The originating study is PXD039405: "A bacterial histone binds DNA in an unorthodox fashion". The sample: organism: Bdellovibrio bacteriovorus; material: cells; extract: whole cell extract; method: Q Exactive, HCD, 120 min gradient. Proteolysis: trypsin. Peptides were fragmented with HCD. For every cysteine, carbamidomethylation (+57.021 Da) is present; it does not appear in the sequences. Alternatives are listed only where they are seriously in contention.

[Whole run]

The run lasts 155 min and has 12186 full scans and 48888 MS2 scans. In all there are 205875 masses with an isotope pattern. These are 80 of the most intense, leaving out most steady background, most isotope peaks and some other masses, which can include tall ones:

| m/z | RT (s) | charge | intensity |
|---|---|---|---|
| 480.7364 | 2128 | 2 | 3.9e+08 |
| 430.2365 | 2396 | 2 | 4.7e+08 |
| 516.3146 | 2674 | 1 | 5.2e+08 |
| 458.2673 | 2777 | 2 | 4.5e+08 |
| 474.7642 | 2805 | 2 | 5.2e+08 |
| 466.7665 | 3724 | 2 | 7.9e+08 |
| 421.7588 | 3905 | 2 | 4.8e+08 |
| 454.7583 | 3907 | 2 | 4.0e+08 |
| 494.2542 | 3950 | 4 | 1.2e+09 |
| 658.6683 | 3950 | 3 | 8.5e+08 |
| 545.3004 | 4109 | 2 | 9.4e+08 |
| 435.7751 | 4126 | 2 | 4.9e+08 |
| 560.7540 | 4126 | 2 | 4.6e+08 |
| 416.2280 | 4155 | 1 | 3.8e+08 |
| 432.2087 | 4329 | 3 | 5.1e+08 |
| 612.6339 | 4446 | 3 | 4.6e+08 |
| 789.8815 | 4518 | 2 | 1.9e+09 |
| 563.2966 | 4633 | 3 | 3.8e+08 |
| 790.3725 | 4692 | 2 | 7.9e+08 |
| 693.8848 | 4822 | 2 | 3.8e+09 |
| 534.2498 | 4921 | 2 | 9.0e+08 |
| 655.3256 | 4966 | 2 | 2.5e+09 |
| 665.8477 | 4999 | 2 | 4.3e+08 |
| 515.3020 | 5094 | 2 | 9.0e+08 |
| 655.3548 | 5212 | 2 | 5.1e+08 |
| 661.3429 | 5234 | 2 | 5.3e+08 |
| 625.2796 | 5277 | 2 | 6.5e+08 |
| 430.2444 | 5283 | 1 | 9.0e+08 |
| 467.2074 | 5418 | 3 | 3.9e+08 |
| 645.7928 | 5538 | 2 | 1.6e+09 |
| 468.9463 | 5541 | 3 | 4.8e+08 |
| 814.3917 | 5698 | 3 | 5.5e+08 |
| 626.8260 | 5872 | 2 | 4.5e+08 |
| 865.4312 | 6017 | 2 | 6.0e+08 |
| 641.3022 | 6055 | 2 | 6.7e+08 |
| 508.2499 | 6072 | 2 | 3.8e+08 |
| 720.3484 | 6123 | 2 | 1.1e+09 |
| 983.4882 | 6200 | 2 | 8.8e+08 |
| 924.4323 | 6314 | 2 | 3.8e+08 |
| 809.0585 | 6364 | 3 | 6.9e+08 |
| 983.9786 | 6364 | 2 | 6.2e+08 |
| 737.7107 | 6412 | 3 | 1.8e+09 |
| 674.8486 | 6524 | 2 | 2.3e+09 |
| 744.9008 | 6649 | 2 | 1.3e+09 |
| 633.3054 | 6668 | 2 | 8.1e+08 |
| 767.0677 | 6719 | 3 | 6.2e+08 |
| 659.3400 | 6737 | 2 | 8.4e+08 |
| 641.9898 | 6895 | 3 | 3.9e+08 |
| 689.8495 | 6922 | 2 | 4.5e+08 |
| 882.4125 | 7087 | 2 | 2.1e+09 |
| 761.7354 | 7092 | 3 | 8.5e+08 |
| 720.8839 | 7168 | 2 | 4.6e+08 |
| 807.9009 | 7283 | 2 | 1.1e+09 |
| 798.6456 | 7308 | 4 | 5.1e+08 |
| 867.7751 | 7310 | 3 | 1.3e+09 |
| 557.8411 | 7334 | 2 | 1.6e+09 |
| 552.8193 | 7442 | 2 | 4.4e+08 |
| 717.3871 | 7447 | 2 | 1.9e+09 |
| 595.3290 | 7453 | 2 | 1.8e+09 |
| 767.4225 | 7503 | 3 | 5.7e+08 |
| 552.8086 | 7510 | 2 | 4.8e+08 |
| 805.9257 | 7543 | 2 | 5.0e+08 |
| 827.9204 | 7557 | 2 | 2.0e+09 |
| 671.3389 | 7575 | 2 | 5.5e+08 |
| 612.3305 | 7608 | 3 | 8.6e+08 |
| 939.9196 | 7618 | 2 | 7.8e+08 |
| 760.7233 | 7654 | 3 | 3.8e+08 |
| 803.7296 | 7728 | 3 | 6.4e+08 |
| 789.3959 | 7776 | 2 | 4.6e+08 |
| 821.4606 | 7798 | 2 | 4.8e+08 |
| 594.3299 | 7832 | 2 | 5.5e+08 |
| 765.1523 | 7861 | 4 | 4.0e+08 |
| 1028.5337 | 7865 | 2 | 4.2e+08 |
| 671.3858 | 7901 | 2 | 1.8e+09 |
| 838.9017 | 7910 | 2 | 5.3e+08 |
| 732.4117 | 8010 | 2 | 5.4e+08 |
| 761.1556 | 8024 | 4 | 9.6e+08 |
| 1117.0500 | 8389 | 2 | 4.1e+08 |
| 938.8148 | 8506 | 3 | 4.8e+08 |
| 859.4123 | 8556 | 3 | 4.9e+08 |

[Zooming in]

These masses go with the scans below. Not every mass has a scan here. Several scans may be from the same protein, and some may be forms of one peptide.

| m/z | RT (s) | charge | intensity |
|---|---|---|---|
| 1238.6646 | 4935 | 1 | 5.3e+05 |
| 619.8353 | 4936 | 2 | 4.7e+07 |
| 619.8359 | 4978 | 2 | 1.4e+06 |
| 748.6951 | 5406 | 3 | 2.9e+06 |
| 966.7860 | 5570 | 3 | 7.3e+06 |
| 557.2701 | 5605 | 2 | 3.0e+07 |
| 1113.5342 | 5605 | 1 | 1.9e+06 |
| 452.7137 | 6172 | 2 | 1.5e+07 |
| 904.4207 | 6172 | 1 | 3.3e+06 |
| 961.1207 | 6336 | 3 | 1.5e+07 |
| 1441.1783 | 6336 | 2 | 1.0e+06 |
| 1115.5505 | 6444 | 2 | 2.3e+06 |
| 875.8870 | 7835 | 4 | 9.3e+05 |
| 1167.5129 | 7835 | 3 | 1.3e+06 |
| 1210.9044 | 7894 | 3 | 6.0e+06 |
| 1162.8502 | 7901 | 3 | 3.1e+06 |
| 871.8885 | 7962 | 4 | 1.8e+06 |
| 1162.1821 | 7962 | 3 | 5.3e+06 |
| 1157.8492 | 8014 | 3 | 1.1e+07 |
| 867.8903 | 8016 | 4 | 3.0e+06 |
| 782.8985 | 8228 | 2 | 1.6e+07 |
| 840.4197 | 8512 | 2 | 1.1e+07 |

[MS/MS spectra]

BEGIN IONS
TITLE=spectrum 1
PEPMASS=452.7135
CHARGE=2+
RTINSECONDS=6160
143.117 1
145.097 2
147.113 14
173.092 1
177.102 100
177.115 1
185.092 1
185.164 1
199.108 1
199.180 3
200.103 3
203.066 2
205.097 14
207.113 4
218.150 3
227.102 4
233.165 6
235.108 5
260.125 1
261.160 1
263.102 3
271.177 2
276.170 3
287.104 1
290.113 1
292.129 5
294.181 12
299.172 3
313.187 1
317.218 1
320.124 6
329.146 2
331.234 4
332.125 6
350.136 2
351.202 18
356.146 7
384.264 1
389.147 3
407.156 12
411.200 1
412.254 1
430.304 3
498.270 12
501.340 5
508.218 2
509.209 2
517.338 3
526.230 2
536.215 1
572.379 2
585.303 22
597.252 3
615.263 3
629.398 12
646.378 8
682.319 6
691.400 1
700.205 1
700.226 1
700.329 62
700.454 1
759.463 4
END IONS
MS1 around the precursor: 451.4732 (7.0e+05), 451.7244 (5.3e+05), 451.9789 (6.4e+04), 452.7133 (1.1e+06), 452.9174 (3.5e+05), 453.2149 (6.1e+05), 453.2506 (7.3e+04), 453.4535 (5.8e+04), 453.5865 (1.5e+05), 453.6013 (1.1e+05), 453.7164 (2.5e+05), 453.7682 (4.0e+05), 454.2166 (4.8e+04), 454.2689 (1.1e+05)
Top candidate: GFDSFGFK
Reliability: 0.99
Protein: Alginate export domain-containing protein (Bd3348, Q6MI29)
Fragment matches:
177.102: a2
700.329: y6
585.303: y5
351.202: y3
205.097: b2
147.113: y1
294.181: y2
498.270: y4
407.156: b4
682.319: y6-H2O
332.125: internal-FDS-H2O
320.124: b3
292.129: a3
235.108: internal-SF
207.113: internal-SF-CO
263.102: internal-FD
389.147: b4-H2O
276.170: y2-H2O
203.066: internal-DS
350.136: internal-FDS
536.215: b5-H2O
Probably mixed in: TASPEEIGAAVLAK (3+, m/z 452.92): b2 173.092, y2 218.150, b3 260.125, y3 331.234, y4 430.304, y5 501.340, y6 572.379, b6 615.263, y7 629.398

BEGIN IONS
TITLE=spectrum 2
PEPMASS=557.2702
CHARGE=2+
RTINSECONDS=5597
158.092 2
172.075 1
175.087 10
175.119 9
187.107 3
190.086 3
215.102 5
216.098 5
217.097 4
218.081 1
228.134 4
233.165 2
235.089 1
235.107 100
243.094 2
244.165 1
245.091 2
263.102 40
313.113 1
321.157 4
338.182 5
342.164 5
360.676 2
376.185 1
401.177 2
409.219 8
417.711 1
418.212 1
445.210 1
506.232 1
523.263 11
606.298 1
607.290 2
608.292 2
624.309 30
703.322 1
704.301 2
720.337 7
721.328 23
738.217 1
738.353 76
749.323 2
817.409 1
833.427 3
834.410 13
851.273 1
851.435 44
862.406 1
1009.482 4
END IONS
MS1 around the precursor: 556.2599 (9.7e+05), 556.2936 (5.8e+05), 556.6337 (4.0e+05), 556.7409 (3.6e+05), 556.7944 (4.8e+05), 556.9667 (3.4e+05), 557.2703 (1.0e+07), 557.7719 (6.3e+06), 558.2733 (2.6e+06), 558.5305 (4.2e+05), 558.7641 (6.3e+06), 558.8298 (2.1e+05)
Top candidate: DFLNTNAYR
Reliability: 0.99
Protein: Alginate export domain-containing protein (Bd3348, Q6MI29)
Fragment matches:
235.107: a2
738.353: y6
851.435: y7
263.102: b2
624.309: y5
721.328: y6-NH3
834.410: y7-NH3
523.263: y4
175.119: y1
409.219: y3
720.337: y6-H2O
216.098: internal-NT
338.182: y2
228.134: internal-LN
321.157: y2-NH3
833.427: y7-H2O
401.177: internal-NTNA
360.676: y6-H2O 2+
245.091: b2-H2O
158.092: y1-NH3
376.185: b3
506.232: y4-NH3
606.298: y5-H2O
418.212: y7-NH3 2+ iso1
417.711: y7-NH3 2+

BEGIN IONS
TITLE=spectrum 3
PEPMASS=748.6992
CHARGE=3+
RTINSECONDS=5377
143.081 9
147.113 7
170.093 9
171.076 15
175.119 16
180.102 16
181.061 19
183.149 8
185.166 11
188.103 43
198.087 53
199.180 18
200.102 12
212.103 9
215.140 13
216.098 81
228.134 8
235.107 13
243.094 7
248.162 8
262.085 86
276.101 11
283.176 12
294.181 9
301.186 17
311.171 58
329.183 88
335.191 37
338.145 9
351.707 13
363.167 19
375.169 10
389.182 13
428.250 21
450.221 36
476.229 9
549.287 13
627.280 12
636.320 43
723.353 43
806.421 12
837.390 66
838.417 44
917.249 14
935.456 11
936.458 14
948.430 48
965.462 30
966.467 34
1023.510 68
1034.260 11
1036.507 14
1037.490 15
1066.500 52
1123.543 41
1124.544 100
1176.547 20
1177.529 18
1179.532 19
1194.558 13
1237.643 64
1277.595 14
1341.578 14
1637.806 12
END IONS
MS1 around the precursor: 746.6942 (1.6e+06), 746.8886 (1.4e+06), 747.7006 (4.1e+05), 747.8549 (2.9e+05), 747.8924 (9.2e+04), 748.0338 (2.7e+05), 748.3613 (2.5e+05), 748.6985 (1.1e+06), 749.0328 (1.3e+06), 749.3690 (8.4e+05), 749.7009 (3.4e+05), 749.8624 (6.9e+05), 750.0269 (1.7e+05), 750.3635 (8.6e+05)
Top candidate: NTLVYAQLM(+15.99)QTQNSSVDSTK
Reliability: 0.99
Protein: Alginate export domain-containing protein (Bd3348, Q6MI29)
Fragment matches:
329.183: b3
216.098: b2
837.390: y8
311.171: b3-H2O
198.087: b2-H2O
1066.500: y10
948.430: y9-NH3
636.320: y6
723.353: y7
188.103: a2
335.191: y3
450.221: y4
966.467: y9 iso1
965.462: y9
428.250: b4
1176.547: y11-H2O
363.167: internal-YAQ
1177.529: y11-NH3
301.186: a3
1277.595: y12-CH4SO
549.287: y5
215.140: internal-TL
1194.558: y11
235.107: internal-YA
200.102: internal-AQ
276.101: internal-M(+15.99)Q
248.162: y2
147.113: y1

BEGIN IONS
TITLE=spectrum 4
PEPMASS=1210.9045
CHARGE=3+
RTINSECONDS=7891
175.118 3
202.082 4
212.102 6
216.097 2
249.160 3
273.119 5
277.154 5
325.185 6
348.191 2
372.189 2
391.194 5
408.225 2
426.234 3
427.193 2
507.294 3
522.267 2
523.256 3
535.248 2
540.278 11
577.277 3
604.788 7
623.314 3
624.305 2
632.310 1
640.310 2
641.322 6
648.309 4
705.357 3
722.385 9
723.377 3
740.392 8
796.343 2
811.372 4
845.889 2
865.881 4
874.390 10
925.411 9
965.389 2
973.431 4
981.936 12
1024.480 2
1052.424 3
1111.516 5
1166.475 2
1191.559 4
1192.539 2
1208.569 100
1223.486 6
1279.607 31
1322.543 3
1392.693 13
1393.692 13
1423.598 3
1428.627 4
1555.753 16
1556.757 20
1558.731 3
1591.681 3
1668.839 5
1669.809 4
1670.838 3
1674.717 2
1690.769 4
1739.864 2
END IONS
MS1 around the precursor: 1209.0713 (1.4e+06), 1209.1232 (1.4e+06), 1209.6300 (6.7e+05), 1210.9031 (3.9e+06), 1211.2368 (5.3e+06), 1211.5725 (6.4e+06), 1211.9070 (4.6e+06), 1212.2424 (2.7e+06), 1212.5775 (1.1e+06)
Top candidate: TNPNLTVGNSADDEYVSNAIYLAPSVNYAWSER
Reliability: 0.99
Protein: Alginate export domain-containing protein (Bd3348, Q6MI29)
Fragment matches:
1208.569: y10
1279.607: y11
1556.757: y13 iso1
1555.753: y13
1393.692: y12 iso1
1392.693: y12
540.278: b5
722.385: b7-H2O
925.411: y7
740.392: b7
604.788: y10 2+
212.102: internal-NP
641.322: b6
325.185: internal-PNL
273.119: internal-NSA
391.194: y3
277.154: internal-IY
1668.839: y14
1111.516: y9
1428.627: b14
648.309: y5
202.082: internal-NS
811.372: y6
1690.769: b16
723.377: b7-NH3
577.277: y4
249.160: internal-IY-CO
426.234: internal-PNLT
175.118: y1
1591.681: b15
523.256: b5-NH3
623.314: b6-H2O
427.193: b4
1024.480: y8
624.305: b6-NH3
522.267: b5-H2O
348.191: internal-AIY
640.310: y11 2+
216.097: b2
372.189: internal-TVGN
1739.864: y15

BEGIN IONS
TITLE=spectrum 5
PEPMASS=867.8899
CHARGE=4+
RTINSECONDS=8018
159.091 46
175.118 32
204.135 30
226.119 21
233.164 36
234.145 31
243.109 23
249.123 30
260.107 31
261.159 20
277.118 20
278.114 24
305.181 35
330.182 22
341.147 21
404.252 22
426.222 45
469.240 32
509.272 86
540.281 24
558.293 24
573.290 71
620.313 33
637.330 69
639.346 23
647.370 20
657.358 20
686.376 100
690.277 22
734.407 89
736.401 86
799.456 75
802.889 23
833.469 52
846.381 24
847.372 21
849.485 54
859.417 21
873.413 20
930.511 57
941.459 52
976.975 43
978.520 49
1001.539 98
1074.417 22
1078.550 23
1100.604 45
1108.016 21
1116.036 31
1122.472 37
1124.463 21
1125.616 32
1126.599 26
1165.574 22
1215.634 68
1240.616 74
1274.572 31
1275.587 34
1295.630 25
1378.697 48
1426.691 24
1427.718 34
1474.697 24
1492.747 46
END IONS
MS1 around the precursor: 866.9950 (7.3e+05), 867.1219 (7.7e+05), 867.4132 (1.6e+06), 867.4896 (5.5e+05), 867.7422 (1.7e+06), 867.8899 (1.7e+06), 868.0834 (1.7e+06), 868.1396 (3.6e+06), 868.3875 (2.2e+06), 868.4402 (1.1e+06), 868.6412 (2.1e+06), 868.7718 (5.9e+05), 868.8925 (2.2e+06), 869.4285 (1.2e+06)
Top candidate: AGMATGEDAGSSGFGGYAFNQNYDVAMLLFNHR
Reliability: 0.90
Protein: Alginate export domain-containing protein (Bd3348, Q6MI29)
Fragment matches:
686.376: y5
1001.539: y8
799.456: y6
573.290: y4
1215.634: y10
941.459: y15 2+
1378.697: y11
1492.747: y12
426.222: y3
1100.604: y9
976.975: y16 2+
175.118: y1
260.107: b3
278.114: internal-GGY
1074.417: b13-H2O
859.417: y14-NH3 2+

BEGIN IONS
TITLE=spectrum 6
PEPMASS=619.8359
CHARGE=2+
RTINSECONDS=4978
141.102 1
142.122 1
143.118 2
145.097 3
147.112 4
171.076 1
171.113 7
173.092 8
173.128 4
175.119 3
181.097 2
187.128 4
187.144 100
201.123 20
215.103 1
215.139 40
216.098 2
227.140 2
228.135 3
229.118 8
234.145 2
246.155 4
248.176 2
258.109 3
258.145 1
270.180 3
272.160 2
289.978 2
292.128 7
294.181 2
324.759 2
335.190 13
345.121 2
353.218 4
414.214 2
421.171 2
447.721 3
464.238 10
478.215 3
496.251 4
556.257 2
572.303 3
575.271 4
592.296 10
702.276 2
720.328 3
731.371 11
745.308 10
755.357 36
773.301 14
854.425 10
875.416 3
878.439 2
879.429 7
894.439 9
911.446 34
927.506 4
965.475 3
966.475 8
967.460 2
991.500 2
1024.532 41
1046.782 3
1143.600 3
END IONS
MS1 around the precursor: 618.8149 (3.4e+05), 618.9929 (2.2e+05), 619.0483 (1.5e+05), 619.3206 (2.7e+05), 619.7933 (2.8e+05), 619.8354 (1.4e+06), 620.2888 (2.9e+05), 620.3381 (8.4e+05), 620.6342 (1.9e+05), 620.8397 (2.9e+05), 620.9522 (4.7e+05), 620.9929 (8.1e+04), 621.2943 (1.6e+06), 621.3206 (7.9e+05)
Top candidate: TILGVYQETSK
Reliability: 0.99
Protein: Alginate export domain-containing protein (Bd3348, Q6MI29)
Fragment matches:
187.144: a2
1024.532: y9
215.139: b2
755.357: y6
911.446: y8
335.190: y3
464.238: y4
854.425: y7
592.296: y5
292.128: internal-YQ
171.113: internal-LG
575.271: y5-NH3
147.112: y1
258.109: internal-QE
270.180: internal-LGV
421.171: internal-YQE
234.145: y2
143.118: internal-LG-CO

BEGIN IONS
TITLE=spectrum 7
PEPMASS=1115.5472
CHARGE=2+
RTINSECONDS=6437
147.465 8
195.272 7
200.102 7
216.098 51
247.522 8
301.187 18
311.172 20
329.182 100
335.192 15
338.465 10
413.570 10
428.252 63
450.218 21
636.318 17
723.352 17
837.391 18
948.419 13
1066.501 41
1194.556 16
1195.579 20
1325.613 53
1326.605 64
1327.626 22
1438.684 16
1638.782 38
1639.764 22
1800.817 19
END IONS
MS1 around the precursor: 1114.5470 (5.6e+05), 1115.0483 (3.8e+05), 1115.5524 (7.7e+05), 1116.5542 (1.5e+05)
Top candidate: NTLVYAQLMQTQNSSVDSTK picked at isotope +2
Reliability: 0.95
Protein: Alginate export domain-containing protein (Bd3348, Q6MI29)
Fragment matches:
329.182: b3
1326.605: y12 iso1
428.252: b4
1325.613: y12
216.098: b2
1066.501: y10
450.218: y4
311.172: b3-H2O
301.187: a3
837.391: y8
723.352: y7
636.318: y6
1438.684: y13
1194.556: y11
335.192: y3
948.419: y9-NH3
200.102: internal-AQ

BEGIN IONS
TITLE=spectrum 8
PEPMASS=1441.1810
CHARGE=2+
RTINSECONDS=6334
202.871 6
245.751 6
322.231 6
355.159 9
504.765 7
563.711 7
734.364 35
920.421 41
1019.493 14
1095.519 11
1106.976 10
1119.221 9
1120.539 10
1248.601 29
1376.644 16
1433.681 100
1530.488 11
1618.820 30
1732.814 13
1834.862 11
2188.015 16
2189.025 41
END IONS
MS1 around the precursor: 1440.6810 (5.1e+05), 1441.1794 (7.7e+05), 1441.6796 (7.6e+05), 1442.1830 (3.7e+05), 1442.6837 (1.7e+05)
Top candidate: GSLGYQSPEQTDAIGGAGATVGESMNVQR picked at isotope +1
Reliability: 0.90
Protein: Alginate export domain-containing protein (Bd3348, Q6MI29)
Fragment matches:
1433.681: y15
920.421: y8
2189.025: y22 iso1
734.364: y6
1248.601: y12
1376.644: y14
2188.015: y22
1019.493: y9
1732.814: y18
1120.539: y10
355.159: internal-PEQ

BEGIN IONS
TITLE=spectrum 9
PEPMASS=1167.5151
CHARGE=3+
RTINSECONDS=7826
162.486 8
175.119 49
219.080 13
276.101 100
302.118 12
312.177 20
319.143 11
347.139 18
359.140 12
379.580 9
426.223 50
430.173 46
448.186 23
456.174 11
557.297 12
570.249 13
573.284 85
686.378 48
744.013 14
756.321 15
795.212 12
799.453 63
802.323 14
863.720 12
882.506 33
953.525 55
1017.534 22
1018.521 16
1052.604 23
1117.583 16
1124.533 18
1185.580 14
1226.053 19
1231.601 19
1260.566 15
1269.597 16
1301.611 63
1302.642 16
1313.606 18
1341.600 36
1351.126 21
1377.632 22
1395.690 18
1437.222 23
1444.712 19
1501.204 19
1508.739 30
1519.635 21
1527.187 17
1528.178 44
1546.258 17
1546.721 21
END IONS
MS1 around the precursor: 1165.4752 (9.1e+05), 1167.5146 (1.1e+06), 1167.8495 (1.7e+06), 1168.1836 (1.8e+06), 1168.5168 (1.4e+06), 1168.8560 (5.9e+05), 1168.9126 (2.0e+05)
Relative to scan 5, the neutral mass is about 31.99 Da heavier. Shared peaks include scan 5's y1, y3, y4, y5 and y6.
Top candidate: AGM(+15.99)ATGEDAGSSGFGGYAFNQNYDVAM(+15.99)LLFNHR
Reliability: 0.90
Protein: Alginate export domain-containing protein (Bd3348, Q6MI29)
Fragment matches:
276.101: b3
573.284: y4
799.453: y6
953.525: y8-CH4SO
426.223: y3
175.119: y1
686.378: y5
430.173: b5-H2O
1508.739: y12
1052.604: y9-CH4SO
448.186: b5
1017.534: y8
312.177: y2
1231.601: y10
347.139: b4
1527.187: y28 2+
1260.566: y22-NH3 2+
570.249: b7-CH4SO
219.080: internal-M(+15.99)A
319.143: a4

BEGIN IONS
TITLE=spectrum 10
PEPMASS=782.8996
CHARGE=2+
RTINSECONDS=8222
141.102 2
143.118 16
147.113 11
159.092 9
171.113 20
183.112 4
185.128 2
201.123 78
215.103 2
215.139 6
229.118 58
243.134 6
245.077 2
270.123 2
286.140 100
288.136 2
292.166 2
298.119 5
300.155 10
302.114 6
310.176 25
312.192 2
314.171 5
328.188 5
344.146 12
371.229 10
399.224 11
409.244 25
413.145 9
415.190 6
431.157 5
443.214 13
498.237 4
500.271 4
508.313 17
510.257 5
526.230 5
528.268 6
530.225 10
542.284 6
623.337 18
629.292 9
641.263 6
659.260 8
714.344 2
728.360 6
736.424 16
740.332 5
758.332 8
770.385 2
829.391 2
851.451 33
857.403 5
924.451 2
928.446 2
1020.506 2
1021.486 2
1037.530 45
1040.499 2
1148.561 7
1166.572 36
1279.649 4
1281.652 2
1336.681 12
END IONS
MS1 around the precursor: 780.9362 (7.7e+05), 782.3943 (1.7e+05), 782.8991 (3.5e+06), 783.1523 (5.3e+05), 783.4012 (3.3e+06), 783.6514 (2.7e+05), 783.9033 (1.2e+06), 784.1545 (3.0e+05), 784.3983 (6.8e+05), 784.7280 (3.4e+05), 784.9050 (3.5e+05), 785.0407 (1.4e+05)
Top candidate: DLGLEWDIDVVYK
Reliability: 0.99
Protein: Alginate export domain-containing protein (Bd3348, Q6MI29)
Fragment matches:
286.140: b3
201.123: a2
229.118: b2
1037.530: y8
1166.572: y9
851.451: y7
409.244: y3
310.176: y2
171.113: internal-LG
623.337: y5
508.313: y4
736.424: y6
143.118: internal-LG-CO
443.214: internal-DIDV
1336.681: y11
344.146: internal-DID
147.113: y1
399.224: b4
530.225: internal-WDID
371.229: a4
300.155: internal-GLE
413.145: internal-EWD-H2O
159.092: immonium W
1148.561: y9-H2O
243.134: internal-LE
302.114: internal-WD
528.268: b5
215.139: internal-LE-CO
510.257: b5-H2O
314.171: internal-DVV
328.188: internal-IDV
431.157: internal-EWD
1279.649: y10
500.271: a5
924.451: b8-H2O
215.103: internal-DV
292.166: y2-H2O
714.344: b6
1020.506: y8-NH3

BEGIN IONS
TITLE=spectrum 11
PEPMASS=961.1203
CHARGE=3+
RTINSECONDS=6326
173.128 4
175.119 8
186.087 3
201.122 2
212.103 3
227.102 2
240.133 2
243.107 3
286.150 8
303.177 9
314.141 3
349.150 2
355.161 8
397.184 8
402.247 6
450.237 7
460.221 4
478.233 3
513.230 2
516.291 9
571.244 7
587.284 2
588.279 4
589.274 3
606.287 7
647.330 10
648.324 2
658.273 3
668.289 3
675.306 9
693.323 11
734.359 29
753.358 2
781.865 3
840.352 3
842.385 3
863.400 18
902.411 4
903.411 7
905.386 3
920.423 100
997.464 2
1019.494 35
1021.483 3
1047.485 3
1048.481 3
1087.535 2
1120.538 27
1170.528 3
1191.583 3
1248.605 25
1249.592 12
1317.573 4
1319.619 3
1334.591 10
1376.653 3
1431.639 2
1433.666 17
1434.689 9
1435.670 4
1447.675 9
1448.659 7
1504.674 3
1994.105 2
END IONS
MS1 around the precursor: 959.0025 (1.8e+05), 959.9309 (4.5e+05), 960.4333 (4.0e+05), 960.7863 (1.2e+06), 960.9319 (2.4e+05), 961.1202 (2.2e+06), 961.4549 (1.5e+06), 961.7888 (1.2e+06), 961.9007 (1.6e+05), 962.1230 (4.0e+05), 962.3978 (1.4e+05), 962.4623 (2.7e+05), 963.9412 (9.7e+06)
Top candidate: GSLGYQSPEQTDAIGGAGATVGESMNVQR picked at isotope +1
Reliability: 0.99
Protein: Alginate export domain-containing protein (Bd3348, Q6MI29)
Fragment matches:
920.423: y8
1019.494: y9
734.359: y6
1120.538: y10
1248.605: y12
863.400: y7
1433.666: y15
693.323: b7
1334.591: b13
647.330: y5
516.291: y4
303.177: y2
675.306: b7-H2O
1447.675: b14
175.119: y1
355.161: internal-PEQ
286.150: y2-NH3
903.411: y8-NH3
450.237: a5
606.287: b6
402.247: y3
1317.573: b13-NH3
460.221: b5-H2O
173.128: internal-SL-CO
588.279: b6-H2O
902.411: y8-H2O
1191.583: y11
1504.674: b15
1048.481: b10 iso1
1376.653: y14
478.233: b5
1047.485: b10
243.107: internal-GGAG
1319.619: y13
186.087: internal-GGA
587.284: y11-H2O 2+
227.102: internal-PE
201.122: internal-SL
240.133: b3-H2O
349.150: internal-GYQ

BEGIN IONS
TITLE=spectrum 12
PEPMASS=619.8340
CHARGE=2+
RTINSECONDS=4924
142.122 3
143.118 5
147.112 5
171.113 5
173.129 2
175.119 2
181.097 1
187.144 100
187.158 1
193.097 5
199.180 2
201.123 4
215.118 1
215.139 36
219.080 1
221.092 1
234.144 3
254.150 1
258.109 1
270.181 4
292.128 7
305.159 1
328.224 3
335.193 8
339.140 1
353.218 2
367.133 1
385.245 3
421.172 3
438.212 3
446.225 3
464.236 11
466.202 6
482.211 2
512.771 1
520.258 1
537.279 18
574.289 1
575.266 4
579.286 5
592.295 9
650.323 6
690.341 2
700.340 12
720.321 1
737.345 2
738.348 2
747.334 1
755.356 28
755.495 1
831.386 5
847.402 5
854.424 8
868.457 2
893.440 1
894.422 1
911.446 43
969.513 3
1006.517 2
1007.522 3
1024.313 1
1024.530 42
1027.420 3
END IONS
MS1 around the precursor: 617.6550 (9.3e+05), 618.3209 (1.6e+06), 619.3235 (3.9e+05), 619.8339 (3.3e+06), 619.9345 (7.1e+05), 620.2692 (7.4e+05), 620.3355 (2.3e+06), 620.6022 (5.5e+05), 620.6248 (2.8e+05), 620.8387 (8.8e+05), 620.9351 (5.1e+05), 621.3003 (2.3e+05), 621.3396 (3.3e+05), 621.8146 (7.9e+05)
Same precursor as scan 6. Recurring here: scan 6's y2, y3, y4, y5, y6, y7, y8 and y9.
Top candidate: TILGVYQETSK
Reliability: 0.99
Protein: Alginate export domain-containing protein (Bd3348, Q6MI29)
Fragment matches:
187.144: a2
911.446: y8
1024.530: y9
215.139: b2
755.356: y6
464.236: y4
592.295: y5
335.193: y3
854.424: y7
292.128: internal-YQ
147.112: y1
143.118: internal-LG-CO
171.113: internal-LG
575.266: y5-NH3
270.181: internal-LGV
446.225: y4-H2O
421.172: internal-YQE
385.245: b4
328.224: b3
1007.522: y9-H2O iso1
234.144: y2
1006.517: y9-H2O
737.345: y6-H2O
574.289: y5-H2O
893.440: y8-H2O
258.109: internal-QE
894.422: y8-NH3
512.771: y9 2+

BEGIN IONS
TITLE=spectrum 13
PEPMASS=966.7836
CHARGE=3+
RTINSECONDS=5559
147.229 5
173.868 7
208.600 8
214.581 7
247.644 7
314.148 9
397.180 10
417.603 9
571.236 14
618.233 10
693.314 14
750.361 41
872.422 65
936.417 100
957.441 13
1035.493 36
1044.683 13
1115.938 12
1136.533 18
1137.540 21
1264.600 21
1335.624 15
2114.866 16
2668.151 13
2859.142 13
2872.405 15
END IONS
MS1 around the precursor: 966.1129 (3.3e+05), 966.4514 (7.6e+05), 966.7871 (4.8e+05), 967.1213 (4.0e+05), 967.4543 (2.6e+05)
Top candidate: GSLGYQSPEQTDAIGGAGATVGESM(+15.99)NVQR picked at isotope +2
Reliability: 0.85
Lower-ranked matches: GSLGYQSPEQ(+0.98)TDAIGGAGATVGESM(+15.99)NVQR picked at isotope +1 [0.05]
Protein: Alginate export domain-containing protein (Bd3348, Q6MI29)
Fragment matches, taking the likeliest candidate:
936.417: y8
872.422: y8-CH4SO
750.361: y6
1035.493: y9
1264.600: y12
1137.540: y23-NH3 2+
1136.533: y10
1335.624: y13
571.236: internal-PEQTD
693.314: b7

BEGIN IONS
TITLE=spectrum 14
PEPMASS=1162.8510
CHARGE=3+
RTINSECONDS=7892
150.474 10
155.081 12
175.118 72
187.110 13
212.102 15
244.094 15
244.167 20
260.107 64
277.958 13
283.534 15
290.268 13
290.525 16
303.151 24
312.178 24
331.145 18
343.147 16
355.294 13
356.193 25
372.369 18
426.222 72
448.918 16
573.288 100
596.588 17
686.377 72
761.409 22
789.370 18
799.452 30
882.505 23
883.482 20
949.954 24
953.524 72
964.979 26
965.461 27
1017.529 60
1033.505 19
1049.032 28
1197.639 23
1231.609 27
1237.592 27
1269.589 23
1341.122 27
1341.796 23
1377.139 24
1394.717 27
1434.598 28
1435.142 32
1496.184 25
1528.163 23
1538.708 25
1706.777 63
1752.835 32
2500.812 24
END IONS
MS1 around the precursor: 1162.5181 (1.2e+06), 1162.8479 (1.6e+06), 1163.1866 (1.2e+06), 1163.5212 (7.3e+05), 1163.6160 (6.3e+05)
Top candidate: AGMATGEDAGSSGFGGYAFNQNYDVAM(+15.99)LLFNHR picked at isotope +2
Reliability: 0.65
Lower-ranked matches: AGMATGEDAGSSGFGGYAFN(+0.98)QNYDVAM(+15.99)LLFNHR picked at isotope +1 [0.10]; AGMATGEDAGSSGFGGYAFNQN(+0.98)YDVAM(+15.99)LLFNHR picked at isotope +1 [0.05]
Protein: Alginate export domain-containing protein (Bd3348, Q6MI29)
Fragment matches, taking the likeliest candidate:
573.288: y4
426.222: y3
175.118: y1
686.377: y5
260.107: b3
1017.529: y8
799.452: y6
1341.122: y24 2+
1231.609: y10
312.178: y2
303.151: a4
331.145: b4
244.094: internal-DAG

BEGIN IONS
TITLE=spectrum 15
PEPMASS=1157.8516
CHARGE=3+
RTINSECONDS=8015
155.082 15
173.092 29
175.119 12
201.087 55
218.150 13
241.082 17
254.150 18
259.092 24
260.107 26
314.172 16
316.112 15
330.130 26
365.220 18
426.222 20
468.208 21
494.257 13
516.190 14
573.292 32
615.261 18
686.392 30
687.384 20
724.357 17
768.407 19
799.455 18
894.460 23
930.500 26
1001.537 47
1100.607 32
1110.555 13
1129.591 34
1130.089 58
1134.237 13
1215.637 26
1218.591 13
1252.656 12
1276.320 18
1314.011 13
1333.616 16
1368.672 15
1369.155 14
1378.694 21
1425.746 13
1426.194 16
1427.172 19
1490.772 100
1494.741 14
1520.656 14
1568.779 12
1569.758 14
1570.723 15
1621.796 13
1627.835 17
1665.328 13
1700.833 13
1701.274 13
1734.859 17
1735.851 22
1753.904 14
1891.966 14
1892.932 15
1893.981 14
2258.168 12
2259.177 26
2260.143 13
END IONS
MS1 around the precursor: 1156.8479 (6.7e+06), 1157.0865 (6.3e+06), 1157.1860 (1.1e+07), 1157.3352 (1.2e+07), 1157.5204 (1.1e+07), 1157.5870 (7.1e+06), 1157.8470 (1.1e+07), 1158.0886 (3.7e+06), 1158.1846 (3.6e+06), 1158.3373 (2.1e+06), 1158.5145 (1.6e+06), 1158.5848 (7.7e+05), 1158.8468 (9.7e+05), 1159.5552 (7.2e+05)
Top candidate: AGMATGEDAGSSGFGGYAFNQN(+0.98)YDVAMLLFNHR picked at isotope +2
Reliability: 0.55
Lower-ranked matches: AGMATGEDAGSSGFGGYAFN(+0.98)QNYDVAMLLFNHR picked at isotope +2 [0.10]; AGMATGEDAGSSGFGGYAFNQ(+0.98)NYDVAMLLFNHR picked at isotope +2 [0.10]; AGMATGEDAGSSGFGGYAFNQNYDVAMLLFNHR picked at isotope +3 [0.10]
Protein: Alginate export domain-containing protein (Bd3348, Q6MI29)
Fragment matches, taking the likeliest candidate:
1001.537: y8
573.292: y4
1100.607: y9
1215.637: y10
260.107: b3
930.500: y7
1378.694: y11
426.222: y3
799.455: y6
1333.616: y24 2+
1621.796: y13
175.119: y1

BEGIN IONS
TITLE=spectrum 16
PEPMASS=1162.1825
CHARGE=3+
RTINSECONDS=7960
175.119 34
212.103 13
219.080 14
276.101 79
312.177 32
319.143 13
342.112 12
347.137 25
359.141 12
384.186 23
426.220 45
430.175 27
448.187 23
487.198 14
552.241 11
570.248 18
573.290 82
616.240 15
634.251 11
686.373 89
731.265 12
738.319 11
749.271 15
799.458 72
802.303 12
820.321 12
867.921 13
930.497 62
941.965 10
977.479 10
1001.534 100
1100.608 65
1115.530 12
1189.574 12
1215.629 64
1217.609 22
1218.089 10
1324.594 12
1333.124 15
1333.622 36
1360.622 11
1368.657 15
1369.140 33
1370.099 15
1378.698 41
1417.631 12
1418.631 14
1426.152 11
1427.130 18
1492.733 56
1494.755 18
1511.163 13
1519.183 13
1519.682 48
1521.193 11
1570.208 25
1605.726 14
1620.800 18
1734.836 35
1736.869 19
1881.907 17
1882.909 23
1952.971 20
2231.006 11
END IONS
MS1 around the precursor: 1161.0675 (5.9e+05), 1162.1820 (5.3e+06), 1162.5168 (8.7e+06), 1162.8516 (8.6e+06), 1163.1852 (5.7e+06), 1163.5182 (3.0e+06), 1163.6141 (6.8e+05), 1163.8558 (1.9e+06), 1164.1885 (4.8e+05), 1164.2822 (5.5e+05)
Against scan 9, this peptide measures about 16.00 Da lighter. Recurring here: that scan's b4, b5, y1, y2, y3, y4, y5 and y6. Shifted by that mass, divided by the ion's charge: that scan's y8 to 1001.534, y10 to 1215.629, y12 to 1492.733, y28 2+ to 1519.183.
Top candidate: AGM(+15.99)ATGEDAGSSGFGGYAFNQNYDVAMLLFNHR
Reliability: 0.99
Protein: Alginate export domain-containing protein (Bd3348, Q6MI29)
Fragment matches:
1001.534: y8
686.373: y5
573.290: y4
276.101: b3
799.458: y6
1100.608: y9
1215.629: y10
930.497: y7
1492.733: y12
426.220: y3
1378.698: y11
1333.622: y24 2+ iso1
1734.836: y14
175.119: y1
312.177: y2
430.175: b5-H2O
347.137: b4
448.187: b5
1882.909: y15 iso1
384.186: b5-CH4SO
1620.800: y13
1881.907: y15
1333.124: y24 2+
749.271: b8
616.240: b7-H2O
487.198: b6-H2O
219.080: internal-M(+15.99)A
1519.183: y28 2+
319.143: a4
212.103: b3-CH4SO
867.921: y14 2+
1324.594: y24-NH3 2+
802.303: b9-H2O
731.265: b8-H2O
1417.631: y26-NH3 2+
1115.530: y19 2+
820.321: b9
1426.152: y26 2+
634.251: b7

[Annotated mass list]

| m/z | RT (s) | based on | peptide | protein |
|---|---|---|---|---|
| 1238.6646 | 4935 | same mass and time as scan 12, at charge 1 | TILGVYQETSK | Alginate export domain-containing protein (Q6MI29) |
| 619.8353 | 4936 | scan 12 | TILGVYQETSK | Alginate export domain-containing protein (Q6MI29) |
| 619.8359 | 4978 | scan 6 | TILGVYQETSK | Alginate export domain-containing protein (Q6MI29) |
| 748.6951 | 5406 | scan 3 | NTLVYAQLM(+15.99)QTQNSSVDSTK | Alginate export domain-containing protein (Q6MI29) |
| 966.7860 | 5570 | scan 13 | GSLGYQSPEQTDAIGGAGATVGESM(+15.99)NVQR picked at isotope +2 | Alginate export domain-containing protein (Q6MI29) |
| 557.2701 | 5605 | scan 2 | DFLNTNAYR | Alginate export domain-containing protein (Q6MI29) |
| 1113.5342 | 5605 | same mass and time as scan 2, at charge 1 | DFLNTNAYR | Alginate export domain-containing protein (Q6MI29) |
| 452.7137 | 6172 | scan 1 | GFDSFGFK | Alginate export domain-containing protein (Q6MI29) |
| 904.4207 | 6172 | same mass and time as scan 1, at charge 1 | GFDSFGFK | Alginate export domain-containing protein (Q6MI29) |
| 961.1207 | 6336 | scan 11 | GSLGYQSPEQTDAIGGAGATVGESMNVQR picked at isotope +1 | Alginate export domain-containing protein (Q6MI29) |
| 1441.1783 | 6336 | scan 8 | GSLGYQSPEQTDAIGGAGATVGESMNVQR picked at isotope +1 | Alginate export domain-containing protein (Q6MI29) |
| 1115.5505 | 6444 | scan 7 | NTLVYAQLMQTQNSSVDSTK picked at isotope +2 | Alginate export domain-containing protein (Q6MI29) |
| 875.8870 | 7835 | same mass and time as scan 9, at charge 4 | AGM(+15.99)ATGEDAGSSGFGGYAFNQNYDVAM(+15.99)LLFNHR | Alginate export domain-containing protein (Q6MI29) |
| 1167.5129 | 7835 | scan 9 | AGM(+15.99)ATGEDAGSSGFGGYAFNQNYDVAM(+15.99)LLFNHR | Alginate export domain-containing protein (Q6MI29) |
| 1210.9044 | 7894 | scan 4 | TNPNLTVGNSADDEYVSNAIYLAPSVNYAWSER | Alginate export domain-containing protein (Q6MI29) |
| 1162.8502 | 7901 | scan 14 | AGMATGEDAGSSGFGGYAFNQNYDVAM(+15.99)LLFNHR picked at isotope +2 (uncertain) | Alginate export domain-containing protein (Q6MI29) |
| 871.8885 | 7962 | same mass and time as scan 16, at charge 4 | AGM(+15.99)ATGEDAGSSGFGGYAFNQNYDVAMLLFNHR | Alginate export domain-containing protein (Q6MI29) |
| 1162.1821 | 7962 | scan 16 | AGM(+15.99)ATGEDAGSSGFGGYAFNQNYDVAMLLFNHR | Alginate export domain-containing protein (Q6MI29) |
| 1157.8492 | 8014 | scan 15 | AGMATGEDAGSSGFGGYAFNQN(+0.98)YDVAMLLFNHR picked at isotope +2 (uncertain) | Alginate export domain-containing protein (Q6MI29) |
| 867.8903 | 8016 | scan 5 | AGMATGEDAGSSGFGGYAFNQNYDVAMLLFNHR | Alginate export domain-containing protein (Q6MI29) |
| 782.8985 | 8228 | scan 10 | DLGLEWDIDVVYK | Alginate export domain-containing protein (Q6MI29) |
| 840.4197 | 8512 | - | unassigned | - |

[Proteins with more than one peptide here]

- Scans 1, 2, 3, 4, 5, 6, 7, 8, 9, 10, 11, 12, 13, 14, 15 and 16: 8 peptides of Alginate export domain-containing protein (Bd3348, Q6MI29). These scans cover residues 212-222, 226-254, 262-269, 315-347, 352-393 and 398-430 of its 476 residues.